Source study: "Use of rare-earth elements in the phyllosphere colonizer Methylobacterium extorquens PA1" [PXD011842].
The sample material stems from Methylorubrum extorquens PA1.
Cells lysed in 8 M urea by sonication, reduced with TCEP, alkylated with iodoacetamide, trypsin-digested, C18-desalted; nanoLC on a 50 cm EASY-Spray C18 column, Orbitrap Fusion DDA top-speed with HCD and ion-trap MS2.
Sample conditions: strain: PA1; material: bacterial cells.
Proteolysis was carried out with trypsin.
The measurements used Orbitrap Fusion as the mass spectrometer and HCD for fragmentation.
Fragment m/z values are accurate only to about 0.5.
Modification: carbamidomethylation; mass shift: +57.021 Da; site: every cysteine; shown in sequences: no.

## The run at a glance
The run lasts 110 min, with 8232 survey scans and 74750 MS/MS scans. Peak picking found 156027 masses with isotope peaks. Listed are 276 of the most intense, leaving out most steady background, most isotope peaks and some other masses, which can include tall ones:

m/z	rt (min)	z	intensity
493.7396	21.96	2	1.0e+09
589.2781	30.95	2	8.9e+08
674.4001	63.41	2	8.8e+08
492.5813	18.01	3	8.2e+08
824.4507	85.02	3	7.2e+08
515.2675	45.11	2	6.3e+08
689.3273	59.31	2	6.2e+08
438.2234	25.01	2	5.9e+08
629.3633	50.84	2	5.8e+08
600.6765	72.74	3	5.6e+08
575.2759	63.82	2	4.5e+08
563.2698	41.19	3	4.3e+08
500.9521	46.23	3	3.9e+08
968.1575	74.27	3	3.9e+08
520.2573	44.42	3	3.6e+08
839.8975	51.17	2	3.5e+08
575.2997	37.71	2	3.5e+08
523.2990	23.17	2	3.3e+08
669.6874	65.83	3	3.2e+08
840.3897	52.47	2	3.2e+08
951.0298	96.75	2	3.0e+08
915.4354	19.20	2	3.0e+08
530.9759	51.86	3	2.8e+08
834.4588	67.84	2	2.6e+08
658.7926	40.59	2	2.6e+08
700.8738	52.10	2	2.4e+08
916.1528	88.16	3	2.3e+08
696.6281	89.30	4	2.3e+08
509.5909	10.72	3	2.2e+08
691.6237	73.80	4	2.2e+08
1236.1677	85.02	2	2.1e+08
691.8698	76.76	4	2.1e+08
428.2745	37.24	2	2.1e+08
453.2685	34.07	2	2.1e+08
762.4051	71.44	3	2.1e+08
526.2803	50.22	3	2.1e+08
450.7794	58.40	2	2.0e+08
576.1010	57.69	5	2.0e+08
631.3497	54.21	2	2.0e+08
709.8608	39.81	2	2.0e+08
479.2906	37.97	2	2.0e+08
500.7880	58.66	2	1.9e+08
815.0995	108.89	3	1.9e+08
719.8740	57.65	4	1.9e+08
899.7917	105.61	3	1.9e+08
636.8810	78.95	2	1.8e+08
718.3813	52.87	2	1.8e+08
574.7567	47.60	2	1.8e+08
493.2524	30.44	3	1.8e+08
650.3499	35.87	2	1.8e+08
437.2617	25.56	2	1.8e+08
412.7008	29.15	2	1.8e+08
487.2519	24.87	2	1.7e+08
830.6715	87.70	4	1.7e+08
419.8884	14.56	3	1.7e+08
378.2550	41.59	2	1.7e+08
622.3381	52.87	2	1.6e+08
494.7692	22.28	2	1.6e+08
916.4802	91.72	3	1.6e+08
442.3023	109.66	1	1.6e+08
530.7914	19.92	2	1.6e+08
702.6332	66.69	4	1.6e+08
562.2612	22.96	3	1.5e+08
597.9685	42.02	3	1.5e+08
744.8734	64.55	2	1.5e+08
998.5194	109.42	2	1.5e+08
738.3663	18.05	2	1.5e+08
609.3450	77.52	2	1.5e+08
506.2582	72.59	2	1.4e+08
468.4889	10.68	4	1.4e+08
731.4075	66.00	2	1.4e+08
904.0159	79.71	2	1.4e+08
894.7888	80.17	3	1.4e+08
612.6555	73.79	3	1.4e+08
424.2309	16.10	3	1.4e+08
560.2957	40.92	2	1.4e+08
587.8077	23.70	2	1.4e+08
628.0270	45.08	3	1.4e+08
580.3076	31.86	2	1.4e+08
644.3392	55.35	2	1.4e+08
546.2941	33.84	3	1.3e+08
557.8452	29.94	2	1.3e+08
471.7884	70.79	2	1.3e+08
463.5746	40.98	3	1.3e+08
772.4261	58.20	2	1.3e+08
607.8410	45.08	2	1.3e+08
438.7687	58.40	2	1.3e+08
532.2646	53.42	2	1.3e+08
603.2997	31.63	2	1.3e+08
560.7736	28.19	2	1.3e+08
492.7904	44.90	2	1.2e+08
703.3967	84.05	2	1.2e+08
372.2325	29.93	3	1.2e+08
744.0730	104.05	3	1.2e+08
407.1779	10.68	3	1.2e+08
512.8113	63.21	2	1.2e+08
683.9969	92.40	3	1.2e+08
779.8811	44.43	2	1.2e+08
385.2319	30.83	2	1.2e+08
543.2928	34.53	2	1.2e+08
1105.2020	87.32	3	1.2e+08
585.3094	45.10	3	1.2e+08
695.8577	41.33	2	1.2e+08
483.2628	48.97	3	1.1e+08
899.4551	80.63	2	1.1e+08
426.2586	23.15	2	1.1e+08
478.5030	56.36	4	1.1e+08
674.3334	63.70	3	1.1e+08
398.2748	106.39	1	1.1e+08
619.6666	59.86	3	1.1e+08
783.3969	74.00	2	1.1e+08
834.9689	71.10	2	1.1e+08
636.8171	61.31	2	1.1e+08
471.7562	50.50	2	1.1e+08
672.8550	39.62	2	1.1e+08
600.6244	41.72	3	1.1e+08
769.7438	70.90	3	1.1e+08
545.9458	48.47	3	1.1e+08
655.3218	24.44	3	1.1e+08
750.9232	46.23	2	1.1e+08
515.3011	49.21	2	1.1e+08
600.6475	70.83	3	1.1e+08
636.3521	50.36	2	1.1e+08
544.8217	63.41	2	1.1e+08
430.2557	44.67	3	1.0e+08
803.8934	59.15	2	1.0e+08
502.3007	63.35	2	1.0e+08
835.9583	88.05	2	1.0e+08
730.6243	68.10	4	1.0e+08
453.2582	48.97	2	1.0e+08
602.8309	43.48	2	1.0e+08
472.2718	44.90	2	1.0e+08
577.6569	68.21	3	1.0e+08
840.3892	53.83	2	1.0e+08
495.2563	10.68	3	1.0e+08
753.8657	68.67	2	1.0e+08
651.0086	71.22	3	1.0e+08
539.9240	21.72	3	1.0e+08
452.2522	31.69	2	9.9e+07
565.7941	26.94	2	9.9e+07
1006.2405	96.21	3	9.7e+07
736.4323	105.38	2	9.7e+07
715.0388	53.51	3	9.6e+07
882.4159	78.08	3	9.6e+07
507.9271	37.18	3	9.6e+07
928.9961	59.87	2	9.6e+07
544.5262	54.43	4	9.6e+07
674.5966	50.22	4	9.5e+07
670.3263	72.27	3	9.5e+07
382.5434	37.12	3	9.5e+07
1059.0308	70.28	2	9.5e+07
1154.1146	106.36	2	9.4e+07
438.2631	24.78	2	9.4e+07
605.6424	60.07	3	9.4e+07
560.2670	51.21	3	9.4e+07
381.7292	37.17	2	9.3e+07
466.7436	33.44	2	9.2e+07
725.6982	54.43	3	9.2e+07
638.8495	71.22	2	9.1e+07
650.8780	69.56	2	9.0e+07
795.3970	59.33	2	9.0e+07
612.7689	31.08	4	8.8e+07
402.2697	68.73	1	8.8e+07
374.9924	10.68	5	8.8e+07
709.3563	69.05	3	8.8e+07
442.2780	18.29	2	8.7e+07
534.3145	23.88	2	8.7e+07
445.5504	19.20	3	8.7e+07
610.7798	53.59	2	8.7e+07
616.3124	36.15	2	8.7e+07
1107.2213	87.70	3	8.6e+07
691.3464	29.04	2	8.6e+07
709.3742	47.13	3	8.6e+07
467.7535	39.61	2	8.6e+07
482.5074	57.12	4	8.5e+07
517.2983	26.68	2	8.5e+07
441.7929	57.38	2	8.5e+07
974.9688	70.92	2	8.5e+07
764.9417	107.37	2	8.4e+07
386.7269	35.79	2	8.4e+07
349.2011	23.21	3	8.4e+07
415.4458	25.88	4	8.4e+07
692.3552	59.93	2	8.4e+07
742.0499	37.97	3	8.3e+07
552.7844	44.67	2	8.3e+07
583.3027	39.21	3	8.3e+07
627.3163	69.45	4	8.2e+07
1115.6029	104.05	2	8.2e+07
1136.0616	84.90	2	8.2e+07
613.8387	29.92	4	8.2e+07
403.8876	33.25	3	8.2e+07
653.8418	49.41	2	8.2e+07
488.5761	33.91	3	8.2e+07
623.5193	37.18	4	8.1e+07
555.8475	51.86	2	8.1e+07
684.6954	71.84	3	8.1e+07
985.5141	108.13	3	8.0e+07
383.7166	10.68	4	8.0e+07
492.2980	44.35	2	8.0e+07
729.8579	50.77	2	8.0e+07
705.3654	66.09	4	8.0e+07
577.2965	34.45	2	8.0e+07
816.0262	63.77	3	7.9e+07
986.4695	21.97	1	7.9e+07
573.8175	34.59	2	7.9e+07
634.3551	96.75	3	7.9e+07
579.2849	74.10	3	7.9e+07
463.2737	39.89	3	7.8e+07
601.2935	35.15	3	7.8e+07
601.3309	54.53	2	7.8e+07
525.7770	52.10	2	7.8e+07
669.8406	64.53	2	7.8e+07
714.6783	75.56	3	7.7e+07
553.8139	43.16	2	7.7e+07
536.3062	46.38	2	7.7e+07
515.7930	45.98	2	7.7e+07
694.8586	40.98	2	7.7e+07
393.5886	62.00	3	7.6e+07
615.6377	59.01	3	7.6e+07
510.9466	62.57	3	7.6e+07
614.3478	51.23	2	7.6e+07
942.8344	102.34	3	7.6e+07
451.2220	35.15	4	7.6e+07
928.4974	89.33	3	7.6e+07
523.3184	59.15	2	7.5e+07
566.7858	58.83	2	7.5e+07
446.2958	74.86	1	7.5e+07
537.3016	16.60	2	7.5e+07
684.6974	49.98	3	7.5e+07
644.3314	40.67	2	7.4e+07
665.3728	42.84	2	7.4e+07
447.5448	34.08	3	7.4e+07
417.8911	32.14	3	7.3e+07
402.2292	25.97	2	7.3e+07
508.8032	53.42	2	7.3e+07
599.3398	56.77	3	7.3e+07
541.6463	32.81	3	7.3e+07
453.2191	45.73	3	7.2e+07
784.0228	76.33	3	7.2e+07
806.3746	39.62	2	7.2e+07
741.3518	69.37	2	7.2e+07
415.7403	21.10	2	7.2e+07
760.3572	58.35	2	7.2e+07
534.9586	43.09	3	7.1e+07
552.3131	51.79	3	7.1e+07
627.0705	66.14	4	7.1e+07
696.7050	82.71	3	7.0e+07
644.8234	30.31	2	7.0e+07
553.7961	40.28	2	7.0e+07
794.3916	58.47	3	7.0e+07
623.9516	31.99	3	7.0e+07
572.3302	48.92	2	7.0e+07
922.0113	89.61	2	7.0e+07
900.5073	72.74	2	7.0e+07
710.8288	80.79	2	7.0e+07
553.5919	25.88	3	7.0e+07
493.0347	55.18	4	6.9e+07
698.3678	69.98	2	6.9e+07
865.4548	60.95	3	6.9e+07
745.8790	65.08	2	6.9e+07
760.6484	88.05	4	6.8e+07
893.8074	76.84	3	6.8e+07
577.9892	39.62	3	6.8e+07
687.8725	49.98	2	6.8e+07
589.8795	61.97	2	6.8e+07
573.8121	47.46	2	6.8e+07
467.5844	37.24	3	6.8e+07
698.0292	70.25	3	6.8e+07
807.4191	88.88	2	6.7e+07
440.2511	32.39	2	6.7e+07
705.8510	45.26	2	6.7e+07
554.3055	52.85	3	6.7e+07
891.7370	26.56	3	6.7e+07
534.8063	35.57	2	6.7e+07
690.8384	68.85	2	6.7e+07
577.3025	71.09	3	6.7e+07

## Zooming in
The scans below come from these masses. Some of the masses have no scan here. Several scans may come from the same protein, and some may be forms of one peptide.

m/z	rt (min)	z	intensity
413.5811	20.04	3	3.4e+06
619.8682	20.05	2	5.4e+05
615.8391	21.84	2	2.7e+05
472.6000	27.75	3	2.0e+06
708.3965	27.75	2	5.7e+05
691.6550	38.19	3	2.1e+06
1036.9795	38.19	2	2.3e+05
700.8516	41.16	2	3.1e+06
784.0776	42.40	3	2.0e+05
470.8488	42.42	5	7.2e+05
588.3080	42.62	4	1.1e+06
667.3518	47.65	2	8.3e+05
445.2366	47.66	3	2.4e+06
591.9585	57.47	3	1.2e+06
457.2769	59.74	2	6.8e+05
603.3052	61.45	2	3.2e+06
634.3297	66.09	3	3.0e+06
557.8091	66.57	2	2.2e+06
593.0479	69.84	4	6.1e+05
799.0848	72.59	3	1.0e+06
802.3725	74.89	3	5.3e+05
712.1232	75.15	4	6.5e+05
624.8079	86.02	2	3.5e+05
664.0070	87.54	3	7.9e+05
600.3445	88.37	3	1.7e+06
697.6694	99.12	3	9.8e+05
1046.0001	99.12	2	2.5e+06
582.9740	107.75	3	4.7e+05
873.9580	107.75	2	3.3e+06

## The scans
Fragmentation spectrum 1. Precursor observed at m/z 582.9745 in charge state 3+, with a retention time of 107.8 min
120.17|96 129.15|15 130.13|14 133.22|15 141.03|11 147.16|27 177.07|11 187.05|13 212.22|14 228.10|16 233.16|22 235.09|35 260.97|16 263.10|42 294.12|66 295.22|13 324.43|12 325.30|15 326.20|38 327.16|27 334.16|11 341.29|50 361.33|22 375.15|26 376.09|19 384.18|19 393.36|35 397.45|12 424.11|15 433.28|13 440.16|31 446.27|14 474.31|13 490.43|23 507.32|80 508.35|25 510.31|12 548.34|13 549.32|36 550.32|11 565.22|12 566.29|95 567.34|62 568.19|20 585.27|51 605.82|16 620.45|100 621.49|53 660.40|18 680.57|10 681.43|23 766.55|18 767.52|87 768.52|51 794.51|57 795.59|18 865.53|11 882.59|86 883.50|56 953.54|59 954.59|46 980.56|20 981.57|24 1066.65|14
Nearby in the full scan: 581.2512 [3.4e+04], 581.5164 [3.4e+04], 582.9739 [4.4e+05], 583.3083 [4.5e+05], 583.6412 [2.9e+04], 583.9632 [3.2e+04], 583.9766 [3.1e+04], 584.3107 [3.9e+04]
Ions assigned:
| m/z | ion |
|---|---|
| 120.17 | imm. F |
| 129.15 | y1-H2O |
| 147.16 | y1 |
| 212.22 | b2 |
| 294.12 | y2 |
| 325.30 | b3 |
| 393.36 | y3 |
| 433.28 | b9 2+ |
| 440.16 | b4 |
| 507.32 | y4 |
| 508.35 | y4 isotope |
| 510.31 | b5-NH3 |
| 566.29 | b6-H2O |
| 620.45 | y5 |
| 621.49 | y5 isotope |
| 681.43 | b7 |
| 767.52 | y6 |
| 794.51 | b8 |
| 795.59 | b8 isotope |
| 865.53 | b9 |
| 882.59 | y7 |
| 883.50 | y7 isotope |
| 953.54 | y8 |
| 980.56 | b10 |
| 1066.65 | y9 |
Match: NPLDSGPLADFINVFK
Confidence: very strong
Alternative assignments: nothing close
From: L,D-transpeptidase (KEC54_18330, A0AAX3WB33, Methylorubrum extorquens)

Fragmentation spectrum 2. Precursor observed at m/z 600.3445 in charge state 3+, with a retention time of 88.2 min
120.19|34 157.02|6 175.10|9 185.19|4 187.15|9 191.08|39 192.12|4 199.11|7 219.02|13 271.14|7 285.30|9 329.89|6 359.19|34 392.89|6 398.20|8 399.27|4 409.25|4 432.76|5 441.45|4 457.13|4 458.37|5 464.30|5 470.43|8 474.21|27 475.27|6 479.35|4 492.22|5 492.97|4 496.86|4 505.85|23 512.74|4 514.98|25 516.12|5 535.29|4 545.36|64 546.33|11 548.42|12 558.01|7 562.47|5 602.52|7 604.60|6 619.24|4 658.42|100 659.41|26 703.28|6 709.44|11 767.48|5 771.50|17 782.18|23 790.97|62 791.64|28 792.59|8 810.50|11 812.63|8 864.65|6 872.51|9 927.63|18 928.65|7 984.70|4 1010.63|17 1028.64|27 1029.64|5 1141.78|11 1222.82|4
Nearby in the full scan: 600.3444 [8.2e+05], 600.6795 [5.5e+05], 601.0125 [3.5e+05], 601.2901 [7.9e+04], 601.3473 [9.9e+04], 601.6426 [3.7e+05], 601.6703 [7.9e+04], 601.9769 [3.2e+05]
Ions assigned:
| m/z | ion |
|---|---|
| 120.19 | imm. F |
| 175.10 | y1 |
| 191.08 | a2 |
| 219.02 | b2 |
| 271.14 | y2-NH3 |
| 329.89 | y6 2+ |
| 359.19 | y3 |
| 464.30 | b9 2+ |
| 474.21 | y4 |
| 475.27 | y4 isotope |
| 505.85 | b10-H2O 2+ |
| 514.98 | b10 2+ |
| 545.36 | y5 |
| 546.33 | y5 isotope |
| 602.52 | b6 |
| 658.42 | y6 |
| 659.41 | y6 isotope |
| 771.50 | y7 |
| 782.18 | y15-H2O 2+ |
| 790.97 | y15 2+ |
| 812.63 | b8 |
| 864.65 | y16 2+ |
| 872.51 | y8 |
| 927.63 | b9 |
| 928.65 | b9 isotope |
| 1010.63 | b10-H2O |
| 1028.64 | b10 |
| 1029.64 | b10 isotope |
| 1141.78 | b11 |
Match: AFGGRLPLDTILADAIR
Confidence: very strong
Alternative assignments: nothing close
From: Gamma-glutamyltransferase (KEC54_05900, A0AAX3WKK1, Methylorubrum extorquens)

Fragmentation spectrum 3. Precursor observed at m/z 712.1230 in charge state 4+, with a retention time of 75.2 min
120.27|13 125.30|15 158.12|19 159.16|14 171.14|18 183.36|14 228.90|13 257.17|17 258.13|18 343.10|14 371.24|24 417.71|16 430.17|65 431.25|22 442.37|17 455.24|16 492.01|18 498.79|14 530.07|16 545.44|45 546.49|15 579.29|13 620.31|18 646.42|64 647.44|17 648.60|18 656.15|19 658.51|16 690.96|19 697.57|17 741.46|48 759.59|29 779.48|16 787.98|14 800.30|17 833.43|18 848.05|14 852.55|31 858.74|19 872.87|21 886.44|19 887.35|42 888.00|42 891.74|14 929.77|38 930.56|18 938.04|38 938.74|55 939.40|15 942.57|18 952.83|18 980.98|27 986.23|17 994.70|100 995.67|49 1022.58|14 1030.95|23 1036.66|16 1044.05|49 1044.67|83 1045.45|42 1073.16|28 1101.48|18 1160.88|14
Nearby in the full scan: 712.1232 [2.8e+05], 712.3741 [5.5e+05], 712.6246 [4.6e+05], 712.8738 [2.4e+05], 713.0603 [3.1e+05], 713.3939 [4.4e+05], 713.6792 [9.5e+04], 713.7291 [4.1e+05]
Ions assigned:
| m/z | ion |
|---|---|
| 159.16 | imm. W |
| 442.37 | b4 |
| 545.44 | y5 |
| 546.49 | y5 isotope |
| 646.42 | y6 |
| 647.44 | y6 isotope |
| 658.51 | a6 |
| 759.59 | y7 |
| 858.74 | y8 |
| 887.35 | b15 2+ |
| 938.04 | b16 2+ |
| 994.70 | b17 2+ |
| 1044.05 | b18 2+ |
Match: ALTRDETWTELERGDTLVLTDGVVR
Confidence: strong
Alternative assignments: nothing close
From: Class II glutamine amidotransferase (KEC54_25645, A0AAX3WEA4, Methylorubrum extorquens)

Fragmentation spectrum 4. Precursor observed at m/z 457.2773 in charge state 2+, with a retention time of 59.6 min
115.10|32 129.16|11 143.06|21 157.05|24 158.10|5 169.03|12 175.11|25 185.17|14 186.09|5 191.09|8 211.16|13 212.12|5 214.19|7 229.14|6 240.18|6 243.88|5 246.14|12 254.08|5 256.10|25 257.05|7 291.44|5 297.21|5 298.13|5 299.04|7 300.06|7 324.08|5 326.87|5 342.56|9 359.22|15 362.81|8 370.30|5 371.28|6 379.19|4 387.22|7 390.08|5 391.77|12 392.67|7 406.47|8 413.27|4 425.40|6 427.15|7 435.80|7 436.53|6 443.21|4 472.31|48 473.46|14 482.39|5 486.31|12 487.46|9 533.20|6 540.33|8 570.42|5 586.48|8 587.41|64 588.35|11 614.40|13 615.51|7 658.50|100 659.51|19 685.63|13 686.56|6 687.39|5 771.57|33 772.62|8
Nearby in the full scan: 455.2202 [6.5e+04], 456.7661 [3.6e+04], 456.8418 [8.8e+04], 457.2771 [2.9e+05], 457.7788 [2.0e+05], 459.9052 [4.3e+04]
Ions assigned:
| m/z | ion |
|---|---|
| 115.10 | a2 |
| 143.06 | b2 |
| 157.05 | y1-H2O |
| 175.11 | y1 |
| 229.14 | y2-NH3 |
| 246.14 | y2 |
| 256.10 | b3 |
| 359.22 | y3 |
| 472.31 | y4 |
| 473.46 | y4 isotope |
| 587.41 | y5 |
| 588.35 | y5 isotope |
| 658.50 | y6 |
| 659.51 | y6 isotope |
| 771.57 | y7 |
| 772.62 | y7 isotope |
Match: AAIADLLAR
Confidence: very strong
Alternative assignments: nothing close
From: Uncharacterized protein (KEC54_15285, A0AAX3WA50, Methylorubrum extorquens)

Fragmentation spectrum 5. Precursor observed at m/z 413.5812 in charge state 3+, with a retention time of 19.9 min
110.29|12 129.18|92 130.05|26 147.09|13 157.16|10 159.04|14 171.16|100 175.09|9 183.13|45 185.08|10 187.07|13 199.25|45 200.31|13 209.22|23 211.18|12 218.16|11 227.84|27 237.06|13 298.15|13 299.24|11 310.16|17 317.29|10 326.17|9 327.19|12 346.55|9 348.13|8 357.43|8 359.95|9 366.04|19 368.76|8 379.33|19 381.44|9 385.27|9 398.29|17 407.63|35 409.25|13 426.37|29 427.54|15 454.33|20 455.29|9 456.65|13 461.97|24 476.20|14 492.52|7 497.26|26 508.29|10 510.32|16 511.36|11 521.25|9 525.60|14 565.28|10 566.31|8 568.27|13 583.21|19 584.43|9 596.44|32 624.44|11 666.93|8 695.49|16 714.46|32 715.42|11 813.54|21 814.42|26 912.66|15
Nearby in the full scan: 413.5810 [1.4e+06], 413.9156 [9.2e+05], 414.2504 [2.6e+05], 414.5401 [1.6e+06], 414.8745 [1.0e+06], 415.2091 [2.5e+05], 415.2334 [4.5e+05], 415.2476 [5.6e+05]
Ions assigned:
| m/z | ion |
|---|---|
| 129.18 | y1-H2O |
| 147.09 | y1 |
| 211.18 | b2-NH3 |
| 218.16 | y2 |
| 317.29 | y3 |
| 327.19 | b3 |
| 426.37 | b4 |
| 454.33 | y4 |
| 461.97 | b8 2+ |
| 525.60 | b5 |
| 583.21 | y5 |
| 714.46 | y6 |
| 715.42 | y6 isotope |
| 813.54 | y7 |
| 912.66 | y8 |
Match: KVVVVMEHVAK
Confidence: very strong
Alternative assignments: nothing close
From: Succinyl-CoA--3-ketoacid-CoA transferase (BK022_24680, A0A1S1P0B2, Methylorubrum extorquens)

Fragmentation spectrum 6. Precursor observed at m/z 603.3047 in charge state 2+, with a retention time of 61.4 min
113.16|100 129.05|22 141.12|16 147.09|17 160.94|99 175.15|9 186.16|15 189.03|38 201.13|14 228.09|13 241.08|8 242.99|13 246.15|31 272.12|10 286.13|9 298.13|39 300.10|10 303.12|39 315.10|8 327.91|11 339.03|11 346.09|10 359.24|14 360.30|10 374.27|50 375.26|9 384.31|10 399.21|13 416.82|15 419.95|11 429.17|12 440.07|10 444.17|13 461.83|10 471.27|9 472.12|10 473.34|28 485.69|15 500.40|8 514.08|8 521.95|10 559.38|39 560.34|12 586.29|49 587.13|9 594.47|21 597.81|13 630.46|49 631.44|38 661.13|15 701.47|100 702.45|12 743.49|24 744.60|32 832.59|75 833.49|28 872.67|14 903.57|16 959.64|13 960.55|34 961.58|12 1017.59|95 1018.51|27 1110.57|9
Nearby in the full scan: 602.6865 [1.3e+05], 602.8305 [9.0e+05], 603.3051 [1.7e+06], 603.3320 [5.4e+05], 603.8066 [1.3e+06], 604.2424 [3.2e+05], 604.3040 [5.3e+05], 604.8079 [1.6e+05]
Ions assigned:
| m/z | ion |
|---|---|
| 129.05 | y1-H2O |
| 147.09 | y1 |
| 160.94 | a2 |
| 189.03 | b2 |
| 228.09 | b3-H2O |
| 246.15 | b3 or y2 |
| 286.13 | y3-NH3 or b4-NH3 |
| 303.12 | b4 or y3 |
| 346.09 | a5 |
| 374.27 | y4 or b5 |
| 416.82 | y8 2+ |
| 473.34 | y5 |
| 586.29 | y6 |
| 587.13 | y6 isotope |
| 594.47 | prec-H2O 2+ |
| 701.47 | y7 |
| 702.45 | y7 isotope |
| 832.59 | y8 |
| 833.49 | y8 isotope |
| 903.57 | y9 or b10 |
| 960.55 | y10 |
| 961.58 | y10 isotope |
| 1017.59 | y11 |
| 1018.51 | y11 isotope |
Match: GMGGAMDLVAGVK
Confidence: very strong
Alternative assignments: nothing close
From: Succinyl-CoA--3-ketoacid-CoA transferase (BK022_24680, A0A1S1P0B2, Methylorubrum extorquens)

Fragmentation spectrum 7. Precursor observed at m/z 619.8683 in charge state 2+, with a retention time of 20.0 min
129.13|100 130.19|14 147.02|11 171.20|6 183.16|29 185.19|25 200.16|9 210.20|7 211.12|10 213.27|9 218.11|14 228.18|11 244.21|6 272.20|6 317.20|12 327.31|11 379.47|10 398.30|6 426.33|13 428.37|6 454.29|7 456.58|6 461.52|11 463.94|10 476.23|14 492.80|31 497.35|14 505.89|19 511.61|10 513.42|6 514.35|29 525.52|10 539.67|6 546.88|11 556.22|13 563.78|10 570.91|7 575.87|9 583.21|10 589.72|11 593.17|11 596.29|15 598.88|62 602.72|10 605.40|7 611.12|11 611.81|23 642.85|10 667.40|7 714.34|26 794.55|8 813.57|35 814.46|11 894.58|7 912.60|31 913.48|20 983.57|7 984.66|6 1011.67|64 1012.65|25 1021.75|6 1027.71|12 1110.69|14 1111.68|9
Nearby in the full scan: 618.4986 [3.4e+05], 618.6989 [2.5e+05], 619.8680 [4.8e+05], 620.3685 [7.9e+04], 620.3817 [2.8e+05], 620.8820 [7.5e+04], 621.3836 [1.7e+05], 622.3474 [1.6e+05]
Same neutral mass as scan 5, in a different charge state and at about the same time. The peaks in common include that scan's y1, y2, y3, y4, y5, y6, y7 and y8.
Ions assigned:
| m/z | ion |
|---|---|
| 129.13 | y1-H2O |
| 147.02 | y1 |
| 200.16 | a2 or y2-H2O |
| 210.20 | b2-H2O |
| 211.12 | b2-NH3 |
| 218.11 | y2 |
| 228.18 | b2 |
| 317.20 | y3 |
| 327.31 | b3 |
| 398.30 | a4 |
| 426.33 | b4 |
| 454.29 | y4 |
| 497.35 | a5 or y9-H2O 2+ |
| 525.52 | b5 |
| 546.88 | b10 2+ or y10-H2O 2+ |
| 583.21 | y5 |
| 611.12 | prec-H2O 2+ |
| 714.34 | y6 |
| 813.57 | y7 |
| 814.46 | y7 isotope |
| 912.60 | y8 |
| 913.48 | y8 isotope |
| 1011.67 | y9 |
| 1012.65 | y9 isotope |
| 1021.75 | b9 |
| 1110.69 | y10 |
| 1111.68 | y10 isotope |
Match: KVVVVMEHVAK
Confidence: very strong
Alternative assignments: nothing close
From: Succinyl-CoA--3-ketoacid-CoA transferase (BK022_24680, A0A1S1P0B2, Methylorubrum extorquens)

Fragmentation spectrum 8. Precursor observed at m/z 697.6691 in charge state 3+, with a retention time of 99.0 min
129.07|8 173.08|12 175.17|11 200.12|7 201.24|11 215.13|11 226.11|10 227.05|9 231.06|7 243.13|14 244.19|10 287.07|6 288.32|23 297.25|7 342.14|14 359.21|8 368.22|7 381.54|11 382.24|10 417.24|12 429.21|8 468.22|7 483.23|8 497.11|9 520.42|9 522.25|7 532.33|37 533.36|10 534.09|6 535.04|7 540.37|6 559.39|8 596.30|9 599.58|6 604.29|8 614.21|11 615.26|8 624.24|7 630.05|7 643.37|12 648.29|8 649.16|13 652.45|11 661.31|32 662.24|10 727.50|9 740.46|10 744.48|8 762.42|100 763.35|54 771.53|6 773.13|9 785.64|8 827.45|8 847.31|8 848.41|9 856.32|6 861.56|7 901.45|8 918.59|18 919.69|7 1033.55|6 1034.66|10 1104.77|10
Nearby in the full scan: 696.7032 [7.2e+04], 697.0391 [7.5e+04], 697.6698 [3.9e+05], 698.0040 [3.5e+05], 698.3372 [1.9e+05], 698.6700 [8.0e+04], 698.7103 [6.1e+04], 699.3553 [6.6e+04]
Ions assigned:
| m/z | ion |
|---|---|
| 173.08 | b2 |
| 175.17 | y1 |
| 287.07 | b4 |
| 288.32 | y2 |
| 417.24 | y3 |
| 532.33 | y4 |
| 533.36 | y4 isotope |
| 604.29 | a7 |
| 614.21 | b7-H2O |
| 643.37 | y5-H2O |
| 661.31 | y5 |
| 662.24 | y5 isotope |
| 744.48 | y6-H2O |
| 762.42 | y6 |
| 763.35 | y6 isotope |
| 771.53 | b16-H2O 2+ |
| 861.56 | y7 |
| 901.45 | y8-NH3 |
| 918.59 | y8 |
| 919.69 | y8 isotope |
Match: GDGGMTLVELAEGVTEDEIR
Confidence: very strong
Alternative assignments: nothing close
From: a variant or close relative of Succinyl-CoA--3-ketoacid-CoA transferase (BK022_24680, A0A1S1P0B2, Methylorubrum extorquens)

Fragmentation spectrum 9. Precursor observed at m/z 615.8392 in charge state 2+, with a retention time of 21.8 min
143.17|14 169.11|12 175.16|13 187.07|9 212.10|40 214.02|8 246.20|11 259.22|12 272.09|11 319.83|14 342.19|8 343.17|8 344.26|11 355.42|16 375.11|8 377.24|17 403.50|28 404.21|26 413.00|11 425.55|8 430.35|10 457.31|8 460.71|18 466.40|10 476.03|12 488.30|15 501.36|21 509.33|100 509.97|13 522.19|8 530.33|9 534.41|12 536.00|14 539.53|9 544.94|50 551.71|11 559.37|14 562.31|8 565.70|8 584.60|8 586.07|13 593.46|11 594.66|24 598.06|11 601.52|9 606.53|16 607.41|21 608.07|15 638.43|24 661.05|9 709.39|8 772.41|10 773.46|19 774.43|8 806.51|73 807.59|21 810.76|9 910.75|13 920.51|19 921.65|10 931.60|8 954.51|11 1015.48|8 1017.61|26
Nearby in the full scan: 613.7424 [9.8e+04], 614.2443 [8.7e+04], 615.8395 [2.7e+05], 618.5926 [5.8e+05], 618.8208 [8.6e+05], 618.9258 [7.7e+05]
Ions assigned:
| m/z | ion |
|---|---|
| 143.17 | b2 |
| 175.16 | y1 |
| 214.02 | b3 |
| 246.20 | y2 |
| 319.83 | y6 2+ |
| 355.42 | y7 2+ |
| 430.35 | y4 |
| 501.36 | y5 |
| 509.33 | y10 2+ |
| 522.19 | b6 |
| 544.94 | y11 2+ |
| 593.46 | b7 |
| 638.43 | y6 |
| 709.39 | y7 |
| 773.46 | a9 |
| 806.51 | y8 |
| 807.59 | y8 isotope |
| 920.51 | y9 |
| 921.65 | y9 isotope |
| 1017.61 | y10 |
Match: AAAPNPAHAALAR
Confidence: very strong
Alternative assignments: nothing close
From: NAD-dependent protein deacylase (cobB, A0AAX3WP20, Methylorubrum extorquens)

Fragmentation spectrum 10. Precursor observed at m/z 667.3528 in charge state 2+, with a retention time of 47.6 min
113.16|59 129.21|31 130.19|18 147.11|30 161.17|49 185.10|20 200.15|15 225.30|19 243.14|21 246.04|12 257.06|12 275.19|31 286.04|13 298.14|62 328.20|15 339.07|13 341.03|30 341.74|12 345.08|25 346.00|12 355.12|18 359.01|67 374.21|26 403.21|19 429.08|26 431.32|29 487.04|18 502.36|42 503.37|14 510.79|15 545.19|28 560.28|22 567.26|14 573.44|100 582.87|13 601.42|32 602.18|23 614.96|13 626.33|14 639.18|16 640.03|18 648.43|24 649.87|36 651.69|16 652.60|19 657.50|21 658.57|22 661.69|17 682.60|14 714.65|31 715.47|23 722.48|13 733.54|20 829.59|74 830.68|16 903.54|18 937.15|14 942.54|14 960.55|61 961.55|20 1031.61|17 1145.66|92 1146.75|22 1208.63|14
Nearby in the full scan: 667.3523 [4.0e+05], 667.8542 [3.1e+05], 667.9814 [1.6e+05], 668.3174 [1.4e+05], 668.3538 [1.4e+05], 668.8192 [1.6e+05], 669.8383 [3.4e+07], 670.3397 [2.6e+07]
Compared with scan 6, this peptide measures about 128.10 Da heavier. Recurring here: that scan's y1. Shifted by that mass: scan 6's y5 to 601.42 (y6 here), y6 to 714.65 (y7 here), y7 to 829.59 (y8 here), y8 to 960.55 (y9 here), y11 to 1145.66 (y12 here).
Ions assigned:
| m/z | ion |
|---|---|
| 129.21 | y1-H2O |
| 147.11 | y1 |
| 161.17 | a2 |
| 246.04 | b3 |
| 275.19 | y2 |
| 374.21 | b5 or y3 |
| 431.32 | y4 |
| 502.36 | y5 |
| 503.37 | y5 isotope |
| 573.44 | y12 2+ |
| 601.42 | y6 |
| 658.57 | prec-H2O 2+ |
| 714.65 | y7 |
| 829.59 | y8 |
| 830.68 | y8 isotope |
| 903.54 | b10 |
| 942.54 | y9-H2O or b11-H2O |
| 960.55 | y9 |
| 961.55 | y9 isotope |
| 1031.61 | y10 |
| 1145.66 | y12 |
| 1146.75 | y12 isotope |
Match: GMGGAMDLVAGVKK
Confidence: very strong
Alternative assignments: nothing close
From: Succinyl-CoA--3-ketoacid-CoA transferase (BK022_24680, A0A1S1P0B2, Methylorubrum extorquens)

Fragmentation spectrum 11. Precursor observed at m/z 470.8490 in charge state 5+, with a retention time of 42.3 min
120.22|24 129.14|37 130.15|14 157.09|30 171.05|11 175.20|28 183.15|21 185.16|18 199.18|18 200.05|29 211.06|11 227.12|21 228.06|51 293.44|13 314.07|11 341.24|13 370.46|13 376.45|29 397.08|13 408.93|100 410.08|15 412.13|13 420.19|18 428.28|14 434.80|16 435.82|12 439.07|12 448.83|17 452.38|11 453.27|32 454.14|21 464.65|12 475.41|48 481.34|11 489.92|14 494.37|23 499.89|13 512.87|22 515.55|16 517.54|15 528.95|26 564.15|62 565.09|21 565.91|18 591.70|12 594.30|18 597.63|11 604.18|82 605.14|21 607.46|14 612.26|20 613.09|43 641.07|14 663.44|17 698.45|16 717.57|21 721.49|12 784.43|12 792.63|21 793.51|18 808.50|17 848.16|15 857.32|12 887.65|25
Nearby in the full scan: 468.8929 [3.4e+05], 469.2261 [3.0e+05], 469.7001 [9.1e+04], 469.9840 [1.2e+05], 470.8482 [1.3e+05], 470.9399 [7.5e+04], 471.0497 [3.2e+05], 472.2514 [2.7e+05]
Ions assigned:
| m/z | ion |
|---|---|
| 175.20 | y1 |
| 341.24 | b3 |
| 475.41 | y4 |
| 604.18 | y16 3+ |
| 698.45 | y12 2+ |
| 717.57 | y6 |
| 792.63 | y14 2+ |
| 857.32 | y15 2+ |
| 887.65 | y8 |
Match: LNIAEPESTAHYHGLIEATKR
Confidence: very strong
Alternative assignments: nothing close
From: Gamma-glutamyltransferase (KEC54_05900, A0AAX3WKK1, Methylorubrum extorquens)

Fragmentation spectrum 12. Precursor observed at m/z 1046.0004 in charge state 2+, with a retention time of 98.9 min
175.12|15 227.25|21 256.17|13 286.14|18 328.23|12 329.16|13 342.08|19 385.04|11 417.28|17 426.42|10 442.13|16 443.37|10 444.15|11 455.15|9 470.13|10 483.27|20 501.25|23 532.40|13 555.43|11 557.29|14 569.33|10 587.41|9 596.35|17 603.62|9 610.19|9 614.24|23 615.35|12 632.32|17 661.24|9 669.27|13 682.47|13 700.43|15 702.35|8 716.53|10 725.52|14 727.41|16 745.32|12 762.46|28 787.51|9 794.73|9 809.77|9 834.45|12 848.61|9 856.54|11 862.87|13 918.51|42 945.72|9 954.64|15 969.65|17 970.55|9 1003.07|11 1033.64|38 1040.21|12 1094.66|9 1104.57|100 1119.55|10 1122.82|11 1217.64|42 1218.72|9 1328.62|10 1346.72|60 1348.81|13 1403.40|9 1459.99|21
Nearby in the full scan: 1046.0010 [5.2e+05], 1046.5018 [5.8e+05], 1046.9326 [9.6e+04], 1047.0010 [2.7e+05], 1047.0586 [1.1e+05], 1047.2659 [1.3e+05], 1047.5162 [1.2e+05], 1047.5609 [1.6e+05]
The same neutral mass as scan 8, at another charge and at about the same time. Recurring here: that scan's y1, y3, y4, y5, y6 and y8.
Ions assigned:
| m/z | ion |
|---|---|
| 175.12 | y1 |
| 417.28 | y3 |
| 501.25 | b6-H2O |
| 532.40 | y4 |
| 614.24 | b7-H2O |
| 615.35 | b7-H2O isotope |
| 632.32 | b7 |
| 661.24 | y5 |
| 762.46 | y6 |
| 918.51 | y8 |
Match: GDGGMTLVELAEGVTEDEIR
Confidence: strong
Alternative assignments: nothing close
From: a variant or close relative of Succinyl-CoA--3-ketoacid-CoA transferase (BK022_24680, A0A1S1P0B2, Methylorubrum extorquens)

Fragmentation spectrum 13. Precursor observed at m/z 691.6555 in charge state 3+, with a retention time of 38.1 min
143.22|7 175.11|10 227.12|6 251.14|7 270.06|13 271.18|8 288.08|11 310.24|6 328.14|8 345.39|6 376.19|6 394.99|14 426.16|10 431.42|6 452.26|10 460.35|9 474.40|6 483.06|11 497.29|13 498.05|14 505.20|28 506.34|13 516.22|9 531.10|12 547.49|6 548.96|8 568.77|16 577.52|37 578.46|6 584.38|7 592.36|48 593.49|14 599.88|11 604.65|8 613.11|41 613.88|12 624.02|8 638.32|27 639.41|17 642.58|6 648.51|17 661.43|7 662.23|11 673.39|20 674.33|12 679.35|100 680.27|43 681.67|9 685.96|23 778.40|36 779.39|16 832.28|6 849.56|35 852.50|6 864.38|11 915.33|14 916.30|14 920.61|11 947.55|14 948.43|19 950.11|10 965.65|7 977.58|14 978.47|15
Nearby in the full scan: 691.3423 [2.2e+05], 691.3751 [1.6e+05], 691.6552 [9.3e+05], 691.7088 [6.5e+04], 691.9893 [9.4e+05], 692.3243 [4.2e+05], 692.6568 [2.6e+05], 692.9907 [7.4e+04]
Ions assigned:
| m/z | ion |
|---|---|
| 175.11 | y1 |
| 251.14 | b2 |
| 288.08 | y2 |
| 505.20 | y4 |
| 506.34 | y4 isotope |
| 548.96 | b10 2+ |
| 577.52 | b11 2+ |
| 592.36 | y5 |
| 593.49 | y5 isotope |
| 613.11 | b12 2+ |
| 638.32 | b6 |
| 648.51 | b13 2+ |
| 662.23 | y6-NH3 |
| 679.35 | y6 |
| 680.27 | y6 isotope |
| 685.96 | prec-H2O 3+ |
| 778.40 | y7 |
| 779.39 | y7 isotope |
| 849.56 | y8 |
| 864.38 | b8 |
| 920.61 | y9 |
| 947.55 | b9-H2O |
| 948.43 | b9-NH3 |
| 950.11 | b19 2+ |
| 965.65 | b9 |
| 977.58 | y10 |
Match: IHGSNEPETMGAAVSSGCIR
Confidence: very strong
Alternative assignments: nothing close
From: L,D-transpeptidase (KEC54_18330, A0AAX3WB33, Methylorubrum extorquens)

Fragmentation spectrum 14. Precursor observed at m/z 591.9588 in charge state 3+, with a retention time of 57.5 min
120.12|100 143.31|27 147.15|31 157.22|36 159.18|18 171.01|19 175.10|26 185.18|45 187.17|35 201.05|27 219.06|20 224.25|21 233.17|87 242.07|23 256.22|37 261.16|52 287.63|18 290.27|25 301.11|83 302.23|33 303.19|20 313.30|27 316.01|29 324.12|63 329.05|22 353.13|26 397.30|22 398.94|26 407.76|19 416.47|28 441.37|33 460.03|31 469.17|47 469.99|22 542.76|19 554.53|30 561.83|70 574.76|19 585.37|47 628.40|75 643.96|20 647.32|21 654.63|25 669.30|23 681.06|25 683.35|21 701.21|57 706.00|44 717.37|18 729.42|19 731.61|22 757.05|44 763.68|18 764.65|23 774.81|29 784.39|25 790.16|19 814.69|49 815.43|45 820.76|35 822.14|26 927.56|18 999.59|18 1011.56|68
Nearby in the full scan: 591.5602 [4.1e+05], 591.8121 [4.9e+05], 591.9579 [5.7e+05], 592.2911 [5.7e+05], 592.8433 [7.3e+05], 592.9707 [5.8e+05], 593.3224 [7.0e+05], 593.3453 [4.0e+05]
Ions assigned:
| m/z | ion |
|---|---|
| 120.12 | imm. F |
| 157.22 | y1-H2O |
| 175.10 | y1 |
| 233.17 | a2 |
| 261.16 | b2 |
| 441.37 | y3 |
| 554.53 | y4 |
| 669.30 | y5 |
| 701.21 | y11 2+ |
| 784.39 | y6 |
| 822.14 | y13-H2O 2+ |
| 1011.56 | y8 |
Match: LFLCTQNIDDLHER
Confidence: strong
Alternative assignments: nothing close
From: NAD-dependent protein deacylase (cobB, A0AAX3WP20, Methylorubrum extorquens)

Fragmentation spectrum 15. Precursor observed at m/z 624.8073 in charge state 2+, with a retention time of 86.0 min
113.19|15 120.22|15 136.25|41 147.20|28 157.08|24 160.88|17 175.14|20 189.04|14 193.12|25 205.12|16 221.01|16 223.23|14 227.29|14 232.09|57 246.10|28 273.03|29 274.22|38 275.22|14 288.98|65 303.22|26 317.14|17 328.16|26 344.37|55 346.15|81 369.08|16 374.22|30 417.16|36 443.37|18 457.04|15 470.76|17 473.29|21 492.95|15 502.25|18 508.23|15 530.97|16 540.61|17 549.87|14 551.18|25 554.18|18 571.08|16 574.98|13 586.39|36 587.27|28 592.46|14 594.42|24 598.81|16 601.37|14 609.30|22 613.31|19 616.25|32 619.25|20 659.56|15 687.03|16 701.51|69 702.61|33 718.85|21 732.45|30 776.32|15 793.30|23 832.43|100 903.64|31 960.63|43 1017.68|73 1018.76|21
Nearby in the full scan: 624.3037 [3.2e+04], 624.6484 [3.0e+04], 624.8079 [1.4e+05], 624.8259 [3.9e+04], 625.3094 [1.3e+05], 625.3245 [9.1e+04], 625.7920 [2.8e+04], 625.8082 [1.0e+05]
Against scan 6, this peptide measures about 43.01 Da heavier. Shared peaks include scan 6's y1, y5, y6, y7, y8, y10 and y11. Moved by the same mass: that scan's b2 to 232.09.
Ions assigned:
| m/z | ion |
|---|---|
| 147.20 | y1 |
| 232.09 | b2 |
| 246.10 | y2 |
| 288.98 | b3 |
| 303.22 | y3 |
| 328.16 | b4-H2O |
| 346.15 | b4 |
| 374.22 | y4 |
| 417.16 | b5 |
| 473.29 | y5 |
| 574.98 | y12 2+ |
| 586.39 | y6 |
| 616.25 | prec-H2O 2+ |
| 701.51 | y7 |
| 702.61 | y7 isotope |
| 776.32 | b8 |
| 832.43 | y8 |
| 903.64 | y9 |
| 960.63 | y10 |
| 1017.68 | y11 |
| 1018.76 | y11 isotope |
Match: [Carbamyl]-GMGGAMDLVAGVK
Confidence: strong
Alternative assignments: nothing close
From: Succinyl-CoA--3-ketoacid-CoA transferase (BK022_24680, A0A1S1P0B2, Methylorubrum extorquens)

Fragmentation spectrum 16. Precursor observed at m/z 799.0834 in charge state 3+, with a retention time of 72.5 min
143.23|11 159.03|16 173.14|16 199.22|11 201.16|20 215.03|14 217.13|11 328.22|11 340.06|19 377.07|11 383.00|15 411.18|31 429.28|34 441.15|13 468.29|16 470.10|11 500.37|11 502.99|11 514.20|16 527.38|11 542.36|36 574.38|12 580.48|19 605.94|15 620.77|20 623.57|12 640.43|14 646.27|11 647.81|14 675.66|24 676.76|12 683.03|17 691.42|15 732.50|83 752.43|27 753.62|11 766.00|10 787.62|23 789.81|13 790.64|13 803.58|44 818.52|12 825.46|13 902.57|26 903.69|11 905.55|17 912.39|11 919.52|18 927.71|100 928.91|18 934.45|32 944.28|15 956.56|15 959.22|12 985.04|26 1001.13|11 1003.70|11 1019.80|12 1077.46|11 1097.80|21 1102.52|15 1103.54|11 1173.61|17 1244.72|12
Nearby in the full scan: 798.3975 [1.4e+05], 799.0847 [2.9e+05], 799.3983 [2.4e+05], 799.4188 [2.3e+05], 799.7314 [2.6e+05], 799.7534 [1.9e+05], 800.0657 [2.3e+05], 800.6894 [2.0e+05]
Ions assigned:
| m/z | ion |
|---|---|
| 159.03 | imm. W |
| 411.18 | b4-H2O |
| 429.28 | b4 |
| 542.36 | b5 |
| 574.38 | y5 |
| 732.50 | y7 |
| 803.58 | y8 |
| 902.57 | y9 |
| 903.69 | y9 isotope |
| 927.71 | y19 2+ |
| 1003.70 | y10 |
| 1019.80 | y21 2+ |
| 1077.46 | y22 2+ |
| 1173.61 | y12 |
| 1244.72 | y13 |
Match: ELDAIPSRGPDAAVTVAGTVGGWR
Confidence: very strong
Alternative assignments: nothing close
From: Gamma-glutamyltransferase (KEC54_05900, A0AAX3WKK1, Methylorubrum extorquens)

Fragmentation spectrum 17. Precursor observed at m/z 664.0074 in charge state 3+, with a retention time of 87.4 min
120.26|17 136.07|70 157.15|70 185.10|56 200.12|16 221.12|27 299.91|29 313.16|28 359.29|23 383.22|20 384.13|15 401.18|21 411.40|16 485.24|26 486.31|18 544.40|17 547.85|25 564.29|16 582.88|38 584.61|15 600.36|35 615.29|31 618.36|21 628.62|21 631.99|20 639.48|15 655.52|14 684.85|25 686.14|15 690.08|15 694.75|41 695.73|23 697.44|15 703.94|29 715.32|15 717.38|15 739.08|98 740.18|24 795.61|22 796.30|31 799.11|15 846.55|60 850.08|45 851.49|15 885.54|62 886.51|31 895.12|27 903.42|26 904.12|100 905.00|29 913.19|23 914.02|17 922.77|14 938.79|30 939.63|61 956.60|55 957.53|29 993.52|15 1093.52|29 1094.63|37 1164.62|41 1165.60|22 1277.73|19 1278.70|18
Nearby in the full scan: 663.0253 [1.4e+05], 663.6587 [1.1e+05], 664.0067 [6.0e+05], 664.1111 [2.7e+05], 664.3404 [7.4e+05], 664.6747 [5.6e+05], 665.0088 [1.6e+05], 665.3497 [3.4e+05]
Ions assigned:
| m/z | ion |
|---|---|
| 120.26 | imm. F |
| 136.07 | imm. Y |
| 157.15 | a2 or y1-H2O |
| 185.10 | b2 |
| 383.22 | b4-H2O or y10-H2O 3+ |
| 401.18 | b4 |
| 485.24 | y3 |
| 544.40 | b11-H2O 2+ |
| 582.88 | y10 2+ |
| 600.36 | y4 |
| 639.48 | y11 2+ |
| 697.44 | y5-H2O |
| 715.32 | y5 |
| 739.08 | y13 2+ |
| 795.61 | y14 2+ |
| 885.54 | y7 |
| 886.51 | y7 isotope |
| 903.42 | y16 2+ |
| 956.60 | y8 |
| 957.53 | y8 isotope |
| 1093.52 | y9 |
| 1164.62 | y10 |
| 1165.60 | y10 isotope |
| 1277.73 | y11 |
| 1278.70 | y11 isotope |
Match: LADTLAQLAHAGLDDFYR
Confidence: very strong
Alternative assignments: nothing close
From: Gamma-glutamyltransferase (KEC54_05900, A0AAX3WKK1, Methylorubrum extorquens)

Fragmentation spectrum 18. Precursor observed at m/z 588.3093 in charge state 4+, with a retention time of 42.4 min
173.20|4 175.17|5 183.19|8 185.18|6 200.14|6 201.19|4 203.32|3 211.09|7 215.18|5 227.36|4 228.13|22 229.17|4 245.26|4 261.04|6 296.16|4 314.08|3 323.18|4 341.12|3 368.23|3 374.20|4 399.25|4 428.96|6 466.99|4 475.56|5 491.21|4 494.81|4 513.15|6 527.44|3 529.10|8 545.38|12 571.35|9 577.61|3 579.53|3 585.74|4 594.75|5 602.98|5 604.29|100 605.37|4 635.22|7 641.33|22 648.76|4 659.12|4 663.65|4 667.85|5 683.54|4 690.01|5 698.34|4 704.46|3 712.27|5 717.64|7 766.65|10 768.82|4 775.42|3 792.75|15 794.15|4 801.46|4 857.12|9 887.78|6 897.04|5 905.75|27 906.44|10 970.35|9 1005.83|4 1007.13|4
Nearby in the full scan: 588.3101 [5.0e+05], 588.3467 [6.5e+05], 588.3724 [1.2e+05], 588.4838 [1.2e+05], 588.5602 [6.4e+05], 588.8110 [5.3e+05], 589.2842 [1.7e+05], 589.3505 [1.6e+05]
The same neutral mass as scan 11, in a different charge state and at about the same time. Recurring here: that scan's b3, y1, y14 2+ and y15 2+.
Ions assigned:
| m/z | ion |
|---|---|
| 175.17 | y1 |
| 200.14 | a2 |
| 228.13 | b2 |
| 341.12 | b3 |
| 545.38 | b15 3+ |
| 604.29 | y5 |
| 605.37 | y5 isotope |
| 792.75 | y14 2+ |
| 857.12 | y15 2+ |
| 905.75 | y16 2+ |
| 970.35 | y17 2+ |
Match: LNIAEPESTAHYHGLIEATKR
Confidence: very strong
Alternative assignments: nothing close
From: Gamma-glutamyltransferase (KEC54_05900, A0AAX3WKK1, Methylorubrum extorquens)

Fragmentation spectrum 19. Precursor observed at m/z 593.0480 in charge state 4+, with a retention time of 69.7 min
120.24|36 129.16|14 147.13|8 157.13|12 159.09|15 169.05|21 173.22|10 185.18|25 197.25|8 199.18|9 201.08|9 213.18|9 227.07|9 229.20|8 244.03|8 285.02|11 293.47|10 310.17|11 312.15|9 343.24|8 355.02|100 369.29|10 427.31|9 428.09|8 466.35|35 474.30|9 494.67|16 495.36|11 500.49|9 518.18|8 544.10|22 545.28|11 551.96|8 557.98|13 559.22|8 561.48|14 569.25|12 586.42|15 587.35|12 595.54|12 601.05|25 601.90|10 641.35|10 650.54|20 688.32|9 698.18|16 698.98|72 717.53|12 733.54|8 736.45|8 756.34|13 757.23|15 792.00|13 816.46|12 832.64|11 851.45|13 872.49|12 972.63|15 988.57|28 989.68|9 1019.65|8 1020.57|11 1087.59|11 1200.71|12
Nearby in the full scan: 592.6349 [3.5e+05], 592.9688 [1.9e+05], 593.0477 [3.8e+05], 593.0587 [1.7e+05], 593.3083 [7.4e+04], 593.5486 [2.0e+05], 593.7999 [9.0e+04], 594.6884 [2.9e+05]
Ions assigned:
| m/z | ion |
|---|---|
| 120.24 | imm. F |
| 157.13 | a2 or y1-H2O |
| 185.18 | b2 |
| 312.15 | y2 |
| 466.35 | y11 3+ |
| 569.25 | b6 |
| 601.05 | y9 2+ or y15 3+ |
| 650.54 | y10 2+ |
| 698.98 | y11 2+ |
| 736.45 | y5 |
| 756.34 | y12 2+ |
| 792.00 | y13 2+ |
| 851.45 | y6 |
| 972.63 | b18 2+ |
| 988.57 | y7 |
| 989.68 | y7 isotope |
| 1087.59 | y8 |
| 1200.71 | y9 |
Match: LATPEGFAADPVLVHDFYNHR
Confidence: very strong
Alternative assignments: nothing close
From: NAD-dependent protein deacylase (cobB, A0AAX3WP20, Methylorubrum extorquens)

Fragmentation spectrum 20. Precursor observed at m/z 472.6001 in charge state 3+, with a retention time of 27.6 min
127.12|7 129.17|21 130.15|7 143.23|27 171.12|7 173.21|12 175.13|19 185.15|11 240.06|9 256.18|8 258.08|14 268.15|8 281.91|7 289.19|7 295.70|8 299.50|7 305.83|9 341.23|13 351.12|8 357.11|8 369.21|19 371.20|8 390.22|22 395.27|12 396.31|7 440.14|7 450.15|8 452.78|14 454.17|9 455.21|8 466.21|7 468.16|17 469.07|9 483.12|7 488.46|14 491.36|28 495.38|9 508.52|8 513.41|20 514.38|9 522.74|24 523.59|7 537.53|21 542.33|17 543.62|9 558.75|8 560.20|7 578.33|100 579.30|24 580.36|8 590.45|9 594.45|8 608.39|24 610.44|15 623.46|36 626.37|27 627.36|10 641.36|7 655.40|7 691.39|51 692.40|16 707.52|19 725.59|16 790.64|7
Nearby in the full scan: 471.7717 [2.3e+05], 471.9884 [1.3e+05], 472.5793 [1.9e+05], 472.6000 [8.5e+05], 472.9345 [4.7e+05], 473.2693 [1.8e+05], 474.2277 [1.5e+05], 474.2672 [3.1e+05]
Ions assigned:
| m/z | ion |
|---|---|
| 175.13 | y1 |
| 258.08 | b2 |
| 390.22 | y3 |
| 491.36 | y4 |
| 560.20 | y5-H2O |
| 578.33 | y5 |
| 579.30 | y5 isotope |
| 608.39 | b6-H2O |
| 626.37 | b6 |
| 627.36 | b6 isotope |
| 691.39 | y6 |
| 692.40 | y6 isotope |
| 725.59 | b7 |
Match: EKPGTIVISTSQR
Confidence: very strong
Alternative assignments: nothing close
From: L,D-transpeptidase (KEC54_18330, A0AAX3WB33, Methylorubrum extorquens)

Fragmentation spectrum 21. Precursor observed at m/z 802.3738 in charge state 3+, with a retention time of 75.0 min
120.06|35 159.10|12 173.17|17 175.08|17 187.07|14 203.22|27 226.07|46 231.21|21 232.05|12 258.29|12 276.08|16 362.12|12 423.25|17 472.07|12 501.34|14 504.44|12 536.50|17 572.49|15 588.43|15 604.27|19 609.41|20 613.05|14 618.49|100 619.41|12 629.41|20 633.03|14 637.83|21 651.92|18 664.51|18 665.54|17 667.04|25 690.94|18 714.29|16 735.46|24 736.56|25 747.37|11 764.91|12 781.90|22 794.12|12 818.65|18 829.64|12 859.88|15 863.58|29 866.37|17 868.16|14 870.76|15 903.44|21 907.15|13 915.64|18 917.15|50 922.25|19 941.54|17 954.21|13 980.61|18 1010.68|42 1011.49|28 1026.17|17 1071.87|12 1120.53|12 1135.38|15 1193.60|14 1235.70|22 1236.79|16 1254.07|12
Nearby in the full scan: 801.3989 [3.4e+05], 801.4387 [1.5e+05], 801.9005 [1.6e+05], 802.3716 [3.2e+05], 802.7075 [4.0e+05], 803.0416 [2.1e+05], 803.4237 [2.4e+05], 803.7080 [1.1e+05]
Ions assigned:
| m/z | ion |
|---|---|
| 120.06 | imm. F |
| 175.08 | y1 |
| 203.22 | a2 |
| 231.21 | b2 |
| 258.29 | y2-H2O |
| 423.25 | y3 |
| 536.50 | y4 |
| 618.49 | y10 2+ |
| 664.51 | y5 |
| 735.46 | y6 |
| 863.58 | y7 |
| 954.21 | y18-H2O 2+ |
| 1010.68 | y8 |
| 1011.49 | y8 isotope |
| 1235.70 | y10 |
| 1236.79 | y10 isotope |
Match: VMSYGSMGGDGQPQFQAQIFTR
Confidence: very strong
Alternative assignments: nothing close
From: Gamma-glutamyltransferase (KEC54_05900, A0AAX3WKK1, Methylorubrum extorquens)

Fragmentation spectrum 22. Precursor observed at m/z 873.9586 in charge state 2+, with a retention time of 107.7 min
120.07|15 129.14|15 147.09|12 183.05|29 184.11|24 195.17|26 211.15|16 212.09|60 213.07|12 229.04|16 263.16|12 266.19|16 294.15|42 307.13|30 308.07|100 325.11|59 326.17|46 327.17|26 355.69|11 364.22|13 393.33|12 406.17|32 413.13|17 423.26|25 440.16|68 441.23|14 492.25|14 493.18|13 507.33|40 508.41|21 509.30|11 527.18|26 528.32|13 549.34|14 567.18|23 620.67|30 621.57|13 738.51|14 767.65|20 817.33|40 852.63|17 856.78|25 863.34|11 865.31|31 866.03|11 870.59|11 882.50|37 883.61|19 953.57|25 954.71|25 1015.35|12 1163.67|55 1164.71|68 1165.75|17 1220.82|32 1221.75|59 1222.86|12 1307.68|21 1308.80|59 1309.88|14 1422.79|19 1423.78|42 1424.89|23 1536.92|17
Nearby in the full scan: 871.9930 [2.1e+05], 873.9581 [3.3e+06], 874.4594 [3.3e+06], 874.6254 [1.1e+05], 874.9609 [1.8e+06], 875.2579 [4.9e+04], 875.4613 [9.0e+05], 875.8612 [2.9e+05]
Same neutral mass as scan 1, at another charge and at about the same time. Recurring here: scan 1's b4, y1, y2, y3, y4, y6, y7 and y8.
Ions assigned:
| m/z | ion |
|---|---|
| 120.07 | imm. F |
| 129.14 | y1-H2O |
| 147.09 | y1 |
| 195.17 | b2-NH3 |
| 212.09 | b2 |
| 294.15 | y2 |
| 307.13 | b3-H2O |
| 308.07 | b3-NH3 |
| 325.11 | b3 |
| 393.33 | y3 |
| 423.26 | b4-NH3 |
| 440.16 | b4 |
| 441.23 | b4 isotope |
| 507.33 | y4 |
| 527.18 | b5 |
| 567.18 | b6-NH3 |
| 767.65 | y6 |
| 817.33 | y15 2+ |
| 882.50 | y7 |
| 883.61 | y7 isotope |
| 953.57 | y8 |
| 1163.67 | y10 |
| 1220.82 | y11 |
| 1307.68 | y12 |
| 1422.79 | y13 |
Match: NPLDSGPLADFINVFK
Confidence: very strong
Alternative assignments: nothing close
From: L,D-transpeptidase (KEC54_18330, A0AAX3WB33, Methylorubrum extorquens)

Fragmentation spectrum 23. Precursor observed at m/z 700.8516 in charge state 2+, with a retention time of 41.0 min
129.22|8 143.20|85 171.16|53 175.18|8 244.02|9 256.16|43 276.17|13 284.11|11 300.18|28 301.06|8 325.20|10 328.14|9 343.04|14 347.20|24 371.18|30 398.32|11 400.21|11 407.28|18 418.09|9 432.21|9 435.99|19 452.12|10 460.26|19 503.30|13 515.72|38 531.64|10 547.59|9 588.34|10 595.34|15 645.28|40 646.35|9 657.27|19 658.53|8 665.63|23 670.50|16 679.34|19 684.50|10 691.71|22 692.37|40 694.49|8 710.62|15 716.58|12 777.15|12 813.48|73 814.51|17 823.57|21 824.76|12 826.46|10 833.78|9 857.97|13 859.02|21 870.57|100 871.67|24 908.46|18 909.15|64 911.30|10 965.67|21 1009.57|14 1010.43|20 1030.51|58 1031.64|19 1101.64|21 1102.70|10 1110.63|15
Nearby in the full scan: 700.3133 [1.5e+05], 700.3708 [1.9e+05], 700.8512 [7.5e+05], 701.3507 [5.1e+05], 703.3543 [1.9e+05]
Ions assigned:
| m/z | ion |
|---|---|
| 143.20 | a2 |
| 171.16 | b2 |
| 175.18 | y1 |
| 276.17 | y2 |
| 300.18 | b3 |
| 347.20 | y3 |
| 371.18 | b4 |
| 407.28 | y8 2+ |
| 435.99 | y9 2+ |
| 460.26 | y4 |
| 503.30 | a5 |
| 515.72 | y10 2+ |
| 588.34 | y5 or b6 |
| 645.28 | y6 |
| 646.35 | y6 isotope |
| 813.48 | y8 |
| 814.51 | y8 isotope |
| 870.57 | y9 |
| 871.67 | y9 isotope |
| 1030.51 | y10 |
| 1031.64 | y10 isotope |
| 1101.64 | y11 |
| 1102.70 | y11 isotope |
Match: GIEACGPAGQLATR
Confidence: very strong
Alternative assignments: nothing close
From: Gamma-glutamyltransferase (KEC54_05900, A0AAX3WKK1, Methylorubrum extorquens)

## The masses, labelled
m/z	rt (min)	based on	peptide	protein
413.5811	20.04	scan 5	KVVVVMEHVAK	Succinyl-CoA--3-ketoacid-CoA transferase (A0A1S1P0B2)
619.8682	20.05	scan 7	KVVVVMEHVAK	Succinyl-CoA--3-ketoacid-CoA transferase (A0A1S1P0B2)
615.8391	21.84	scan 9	AAAPNPAHAALAR	cobB
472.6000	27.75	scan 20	EKPGTIVISTSQR	L,D-transpeptidase (A0AAX3WB33)
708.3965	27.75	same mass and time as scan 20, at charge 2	EKPGTIVISTSQR	L,D-transpeptidase (A0AAX3WB33)
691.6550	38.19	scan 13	IHGSNEPETMGAAVSSGCIR	L,D-transpeptidase (A0AAX3WB33)
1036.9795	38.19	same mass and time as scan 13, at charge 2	IHGSNEPETMGAAVSSGCIR	L,D-transpeptidase (A0AAX3WB33)
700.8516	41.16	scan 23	GIEACGPAGQLATR	Gamma-glutamyltransferase (A0AAX3WKK1)
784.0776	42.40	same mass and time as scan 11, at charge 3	LNIAEPESTAHYHGLIEATKR	Gamma-glutamyltransferase (A0AAX3WKK1)
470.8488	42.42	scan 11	LNIAEPESTAHYHGLIEATKR	Gamma-glutamyltransferase (A0AAX3WKK1)
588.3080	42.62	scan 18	LNIAEPESTAHYHGLIEATKR	Gamma-glutamyltransferase (A0AAX3WKK1)
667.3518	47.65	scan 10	GMGGAMDLVAGVKK	Succinyl-CoA--3-ketoacid-CoA transferase (A0A1S1P0B2)
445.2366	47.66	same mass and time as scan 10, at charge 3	GMGGAMDLVAGVKK	Succinyl-CoA--3-ketoacid-CoA transferase (A0A1S1P0B2)
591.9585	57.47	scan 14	LFLCTQNIDDLHER	cobB
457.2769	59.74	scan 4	AAIADLLAR	Uncharacterized protein (A0AAX3WA50)
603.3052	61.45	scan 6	GMGGAMDLVAGVK	Succinyl-CoA--3-ketoacid-CoA transferase (A0A1S1P0B2)
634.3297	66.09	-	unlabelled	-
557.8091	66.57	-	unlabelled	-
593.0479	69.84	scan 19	LATPEGFAADPVLVHDFYNHR	cobB
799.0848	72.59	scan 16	ELDAIPSRGPDAAVTVAGTVGGWR	Gamma-glutamyltransferase (A0AAX3WKK1)
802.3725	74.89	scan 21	VMSYGSMGGDGQPQFQAQIFTR	Gamma-glutamyltransferase (A0AAX3WKK1)
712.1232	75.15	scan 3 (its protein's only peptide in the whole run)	ALTRDETWTELERGDTLVLTDGVVR	Class II glutamine amidotransferase (A0AAX3WEA4) (rests on one peptide)
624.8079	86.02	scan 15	[Carbamyl]-GMGGAMDLVAGVK	Succinyl-CoA--3-ketoacid-CoA transferase (A0A1S1P0B2)
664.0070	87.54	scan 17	LADTLAQLAHAGLDDFYR	Gamma-glutamyltransferase (A0AAX3WKK1)
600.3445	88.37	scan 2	AFGGRLPLDTILADAIR	Gamma-glutamyltransferase (A0AAX3WKK1)
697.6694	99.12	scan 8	GDGGMTLVELAEGVTEDEIR	a variant or close relative of Succinyl-CoA--3-ketoacid-CoA transferase (A0A1S1P0B2)
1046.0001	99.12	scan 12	GDGGMTLVELAEGVTEDEIR	a variant or close relative of Succinyl-CoA--3-ketoacid-CoA transferase (A0A1S1P0B2)
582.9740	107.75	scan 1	NPLDSGPLADFINVFK	L,D-transpeptidase (A0AAX3WB33)
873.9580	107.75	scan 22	NPLDSGPLADFINVFK	L,D-transpeptidase (A0AAX3WB33)

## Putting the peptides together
- Scans 1, 13, 20 and 22: 3 peptides of L,D-transpeptidase (KEC54_18330, A0AAX3WB33, Methylorubrum extorquens). These scans cover residues 36-51, 66-78 and 157-176 of its 199 residues.
- Scans 2, 11, 16, 17, 18, 21 and 23: 6 peptides of Gamma-glutamyltransferase (KEC54_05900, A0AAX3WKK1, Methylorubrum extorquens). These scans cover residues 71-84, 91-114, 122-138, 189-206, 271-291 and 418-439 of its 531 residues.
- Scans 5, 6, 7, 8, 10, 12 and 15: 4 peptides of Succinyl-CoA--3-ketoacid-CoA transferase (BK022_24680, A0A1S1P0B2, Methylorubrum extorquens) or of its close relatives.
- Scans 9, 14 and 19: 3 peptides of NAD-dependent protein deacylase (cobB, A0AAX3WP20, Methylorubrum extorquens). These scans cover residues 36-56, 62-74 and 86-99 of its 235 residues.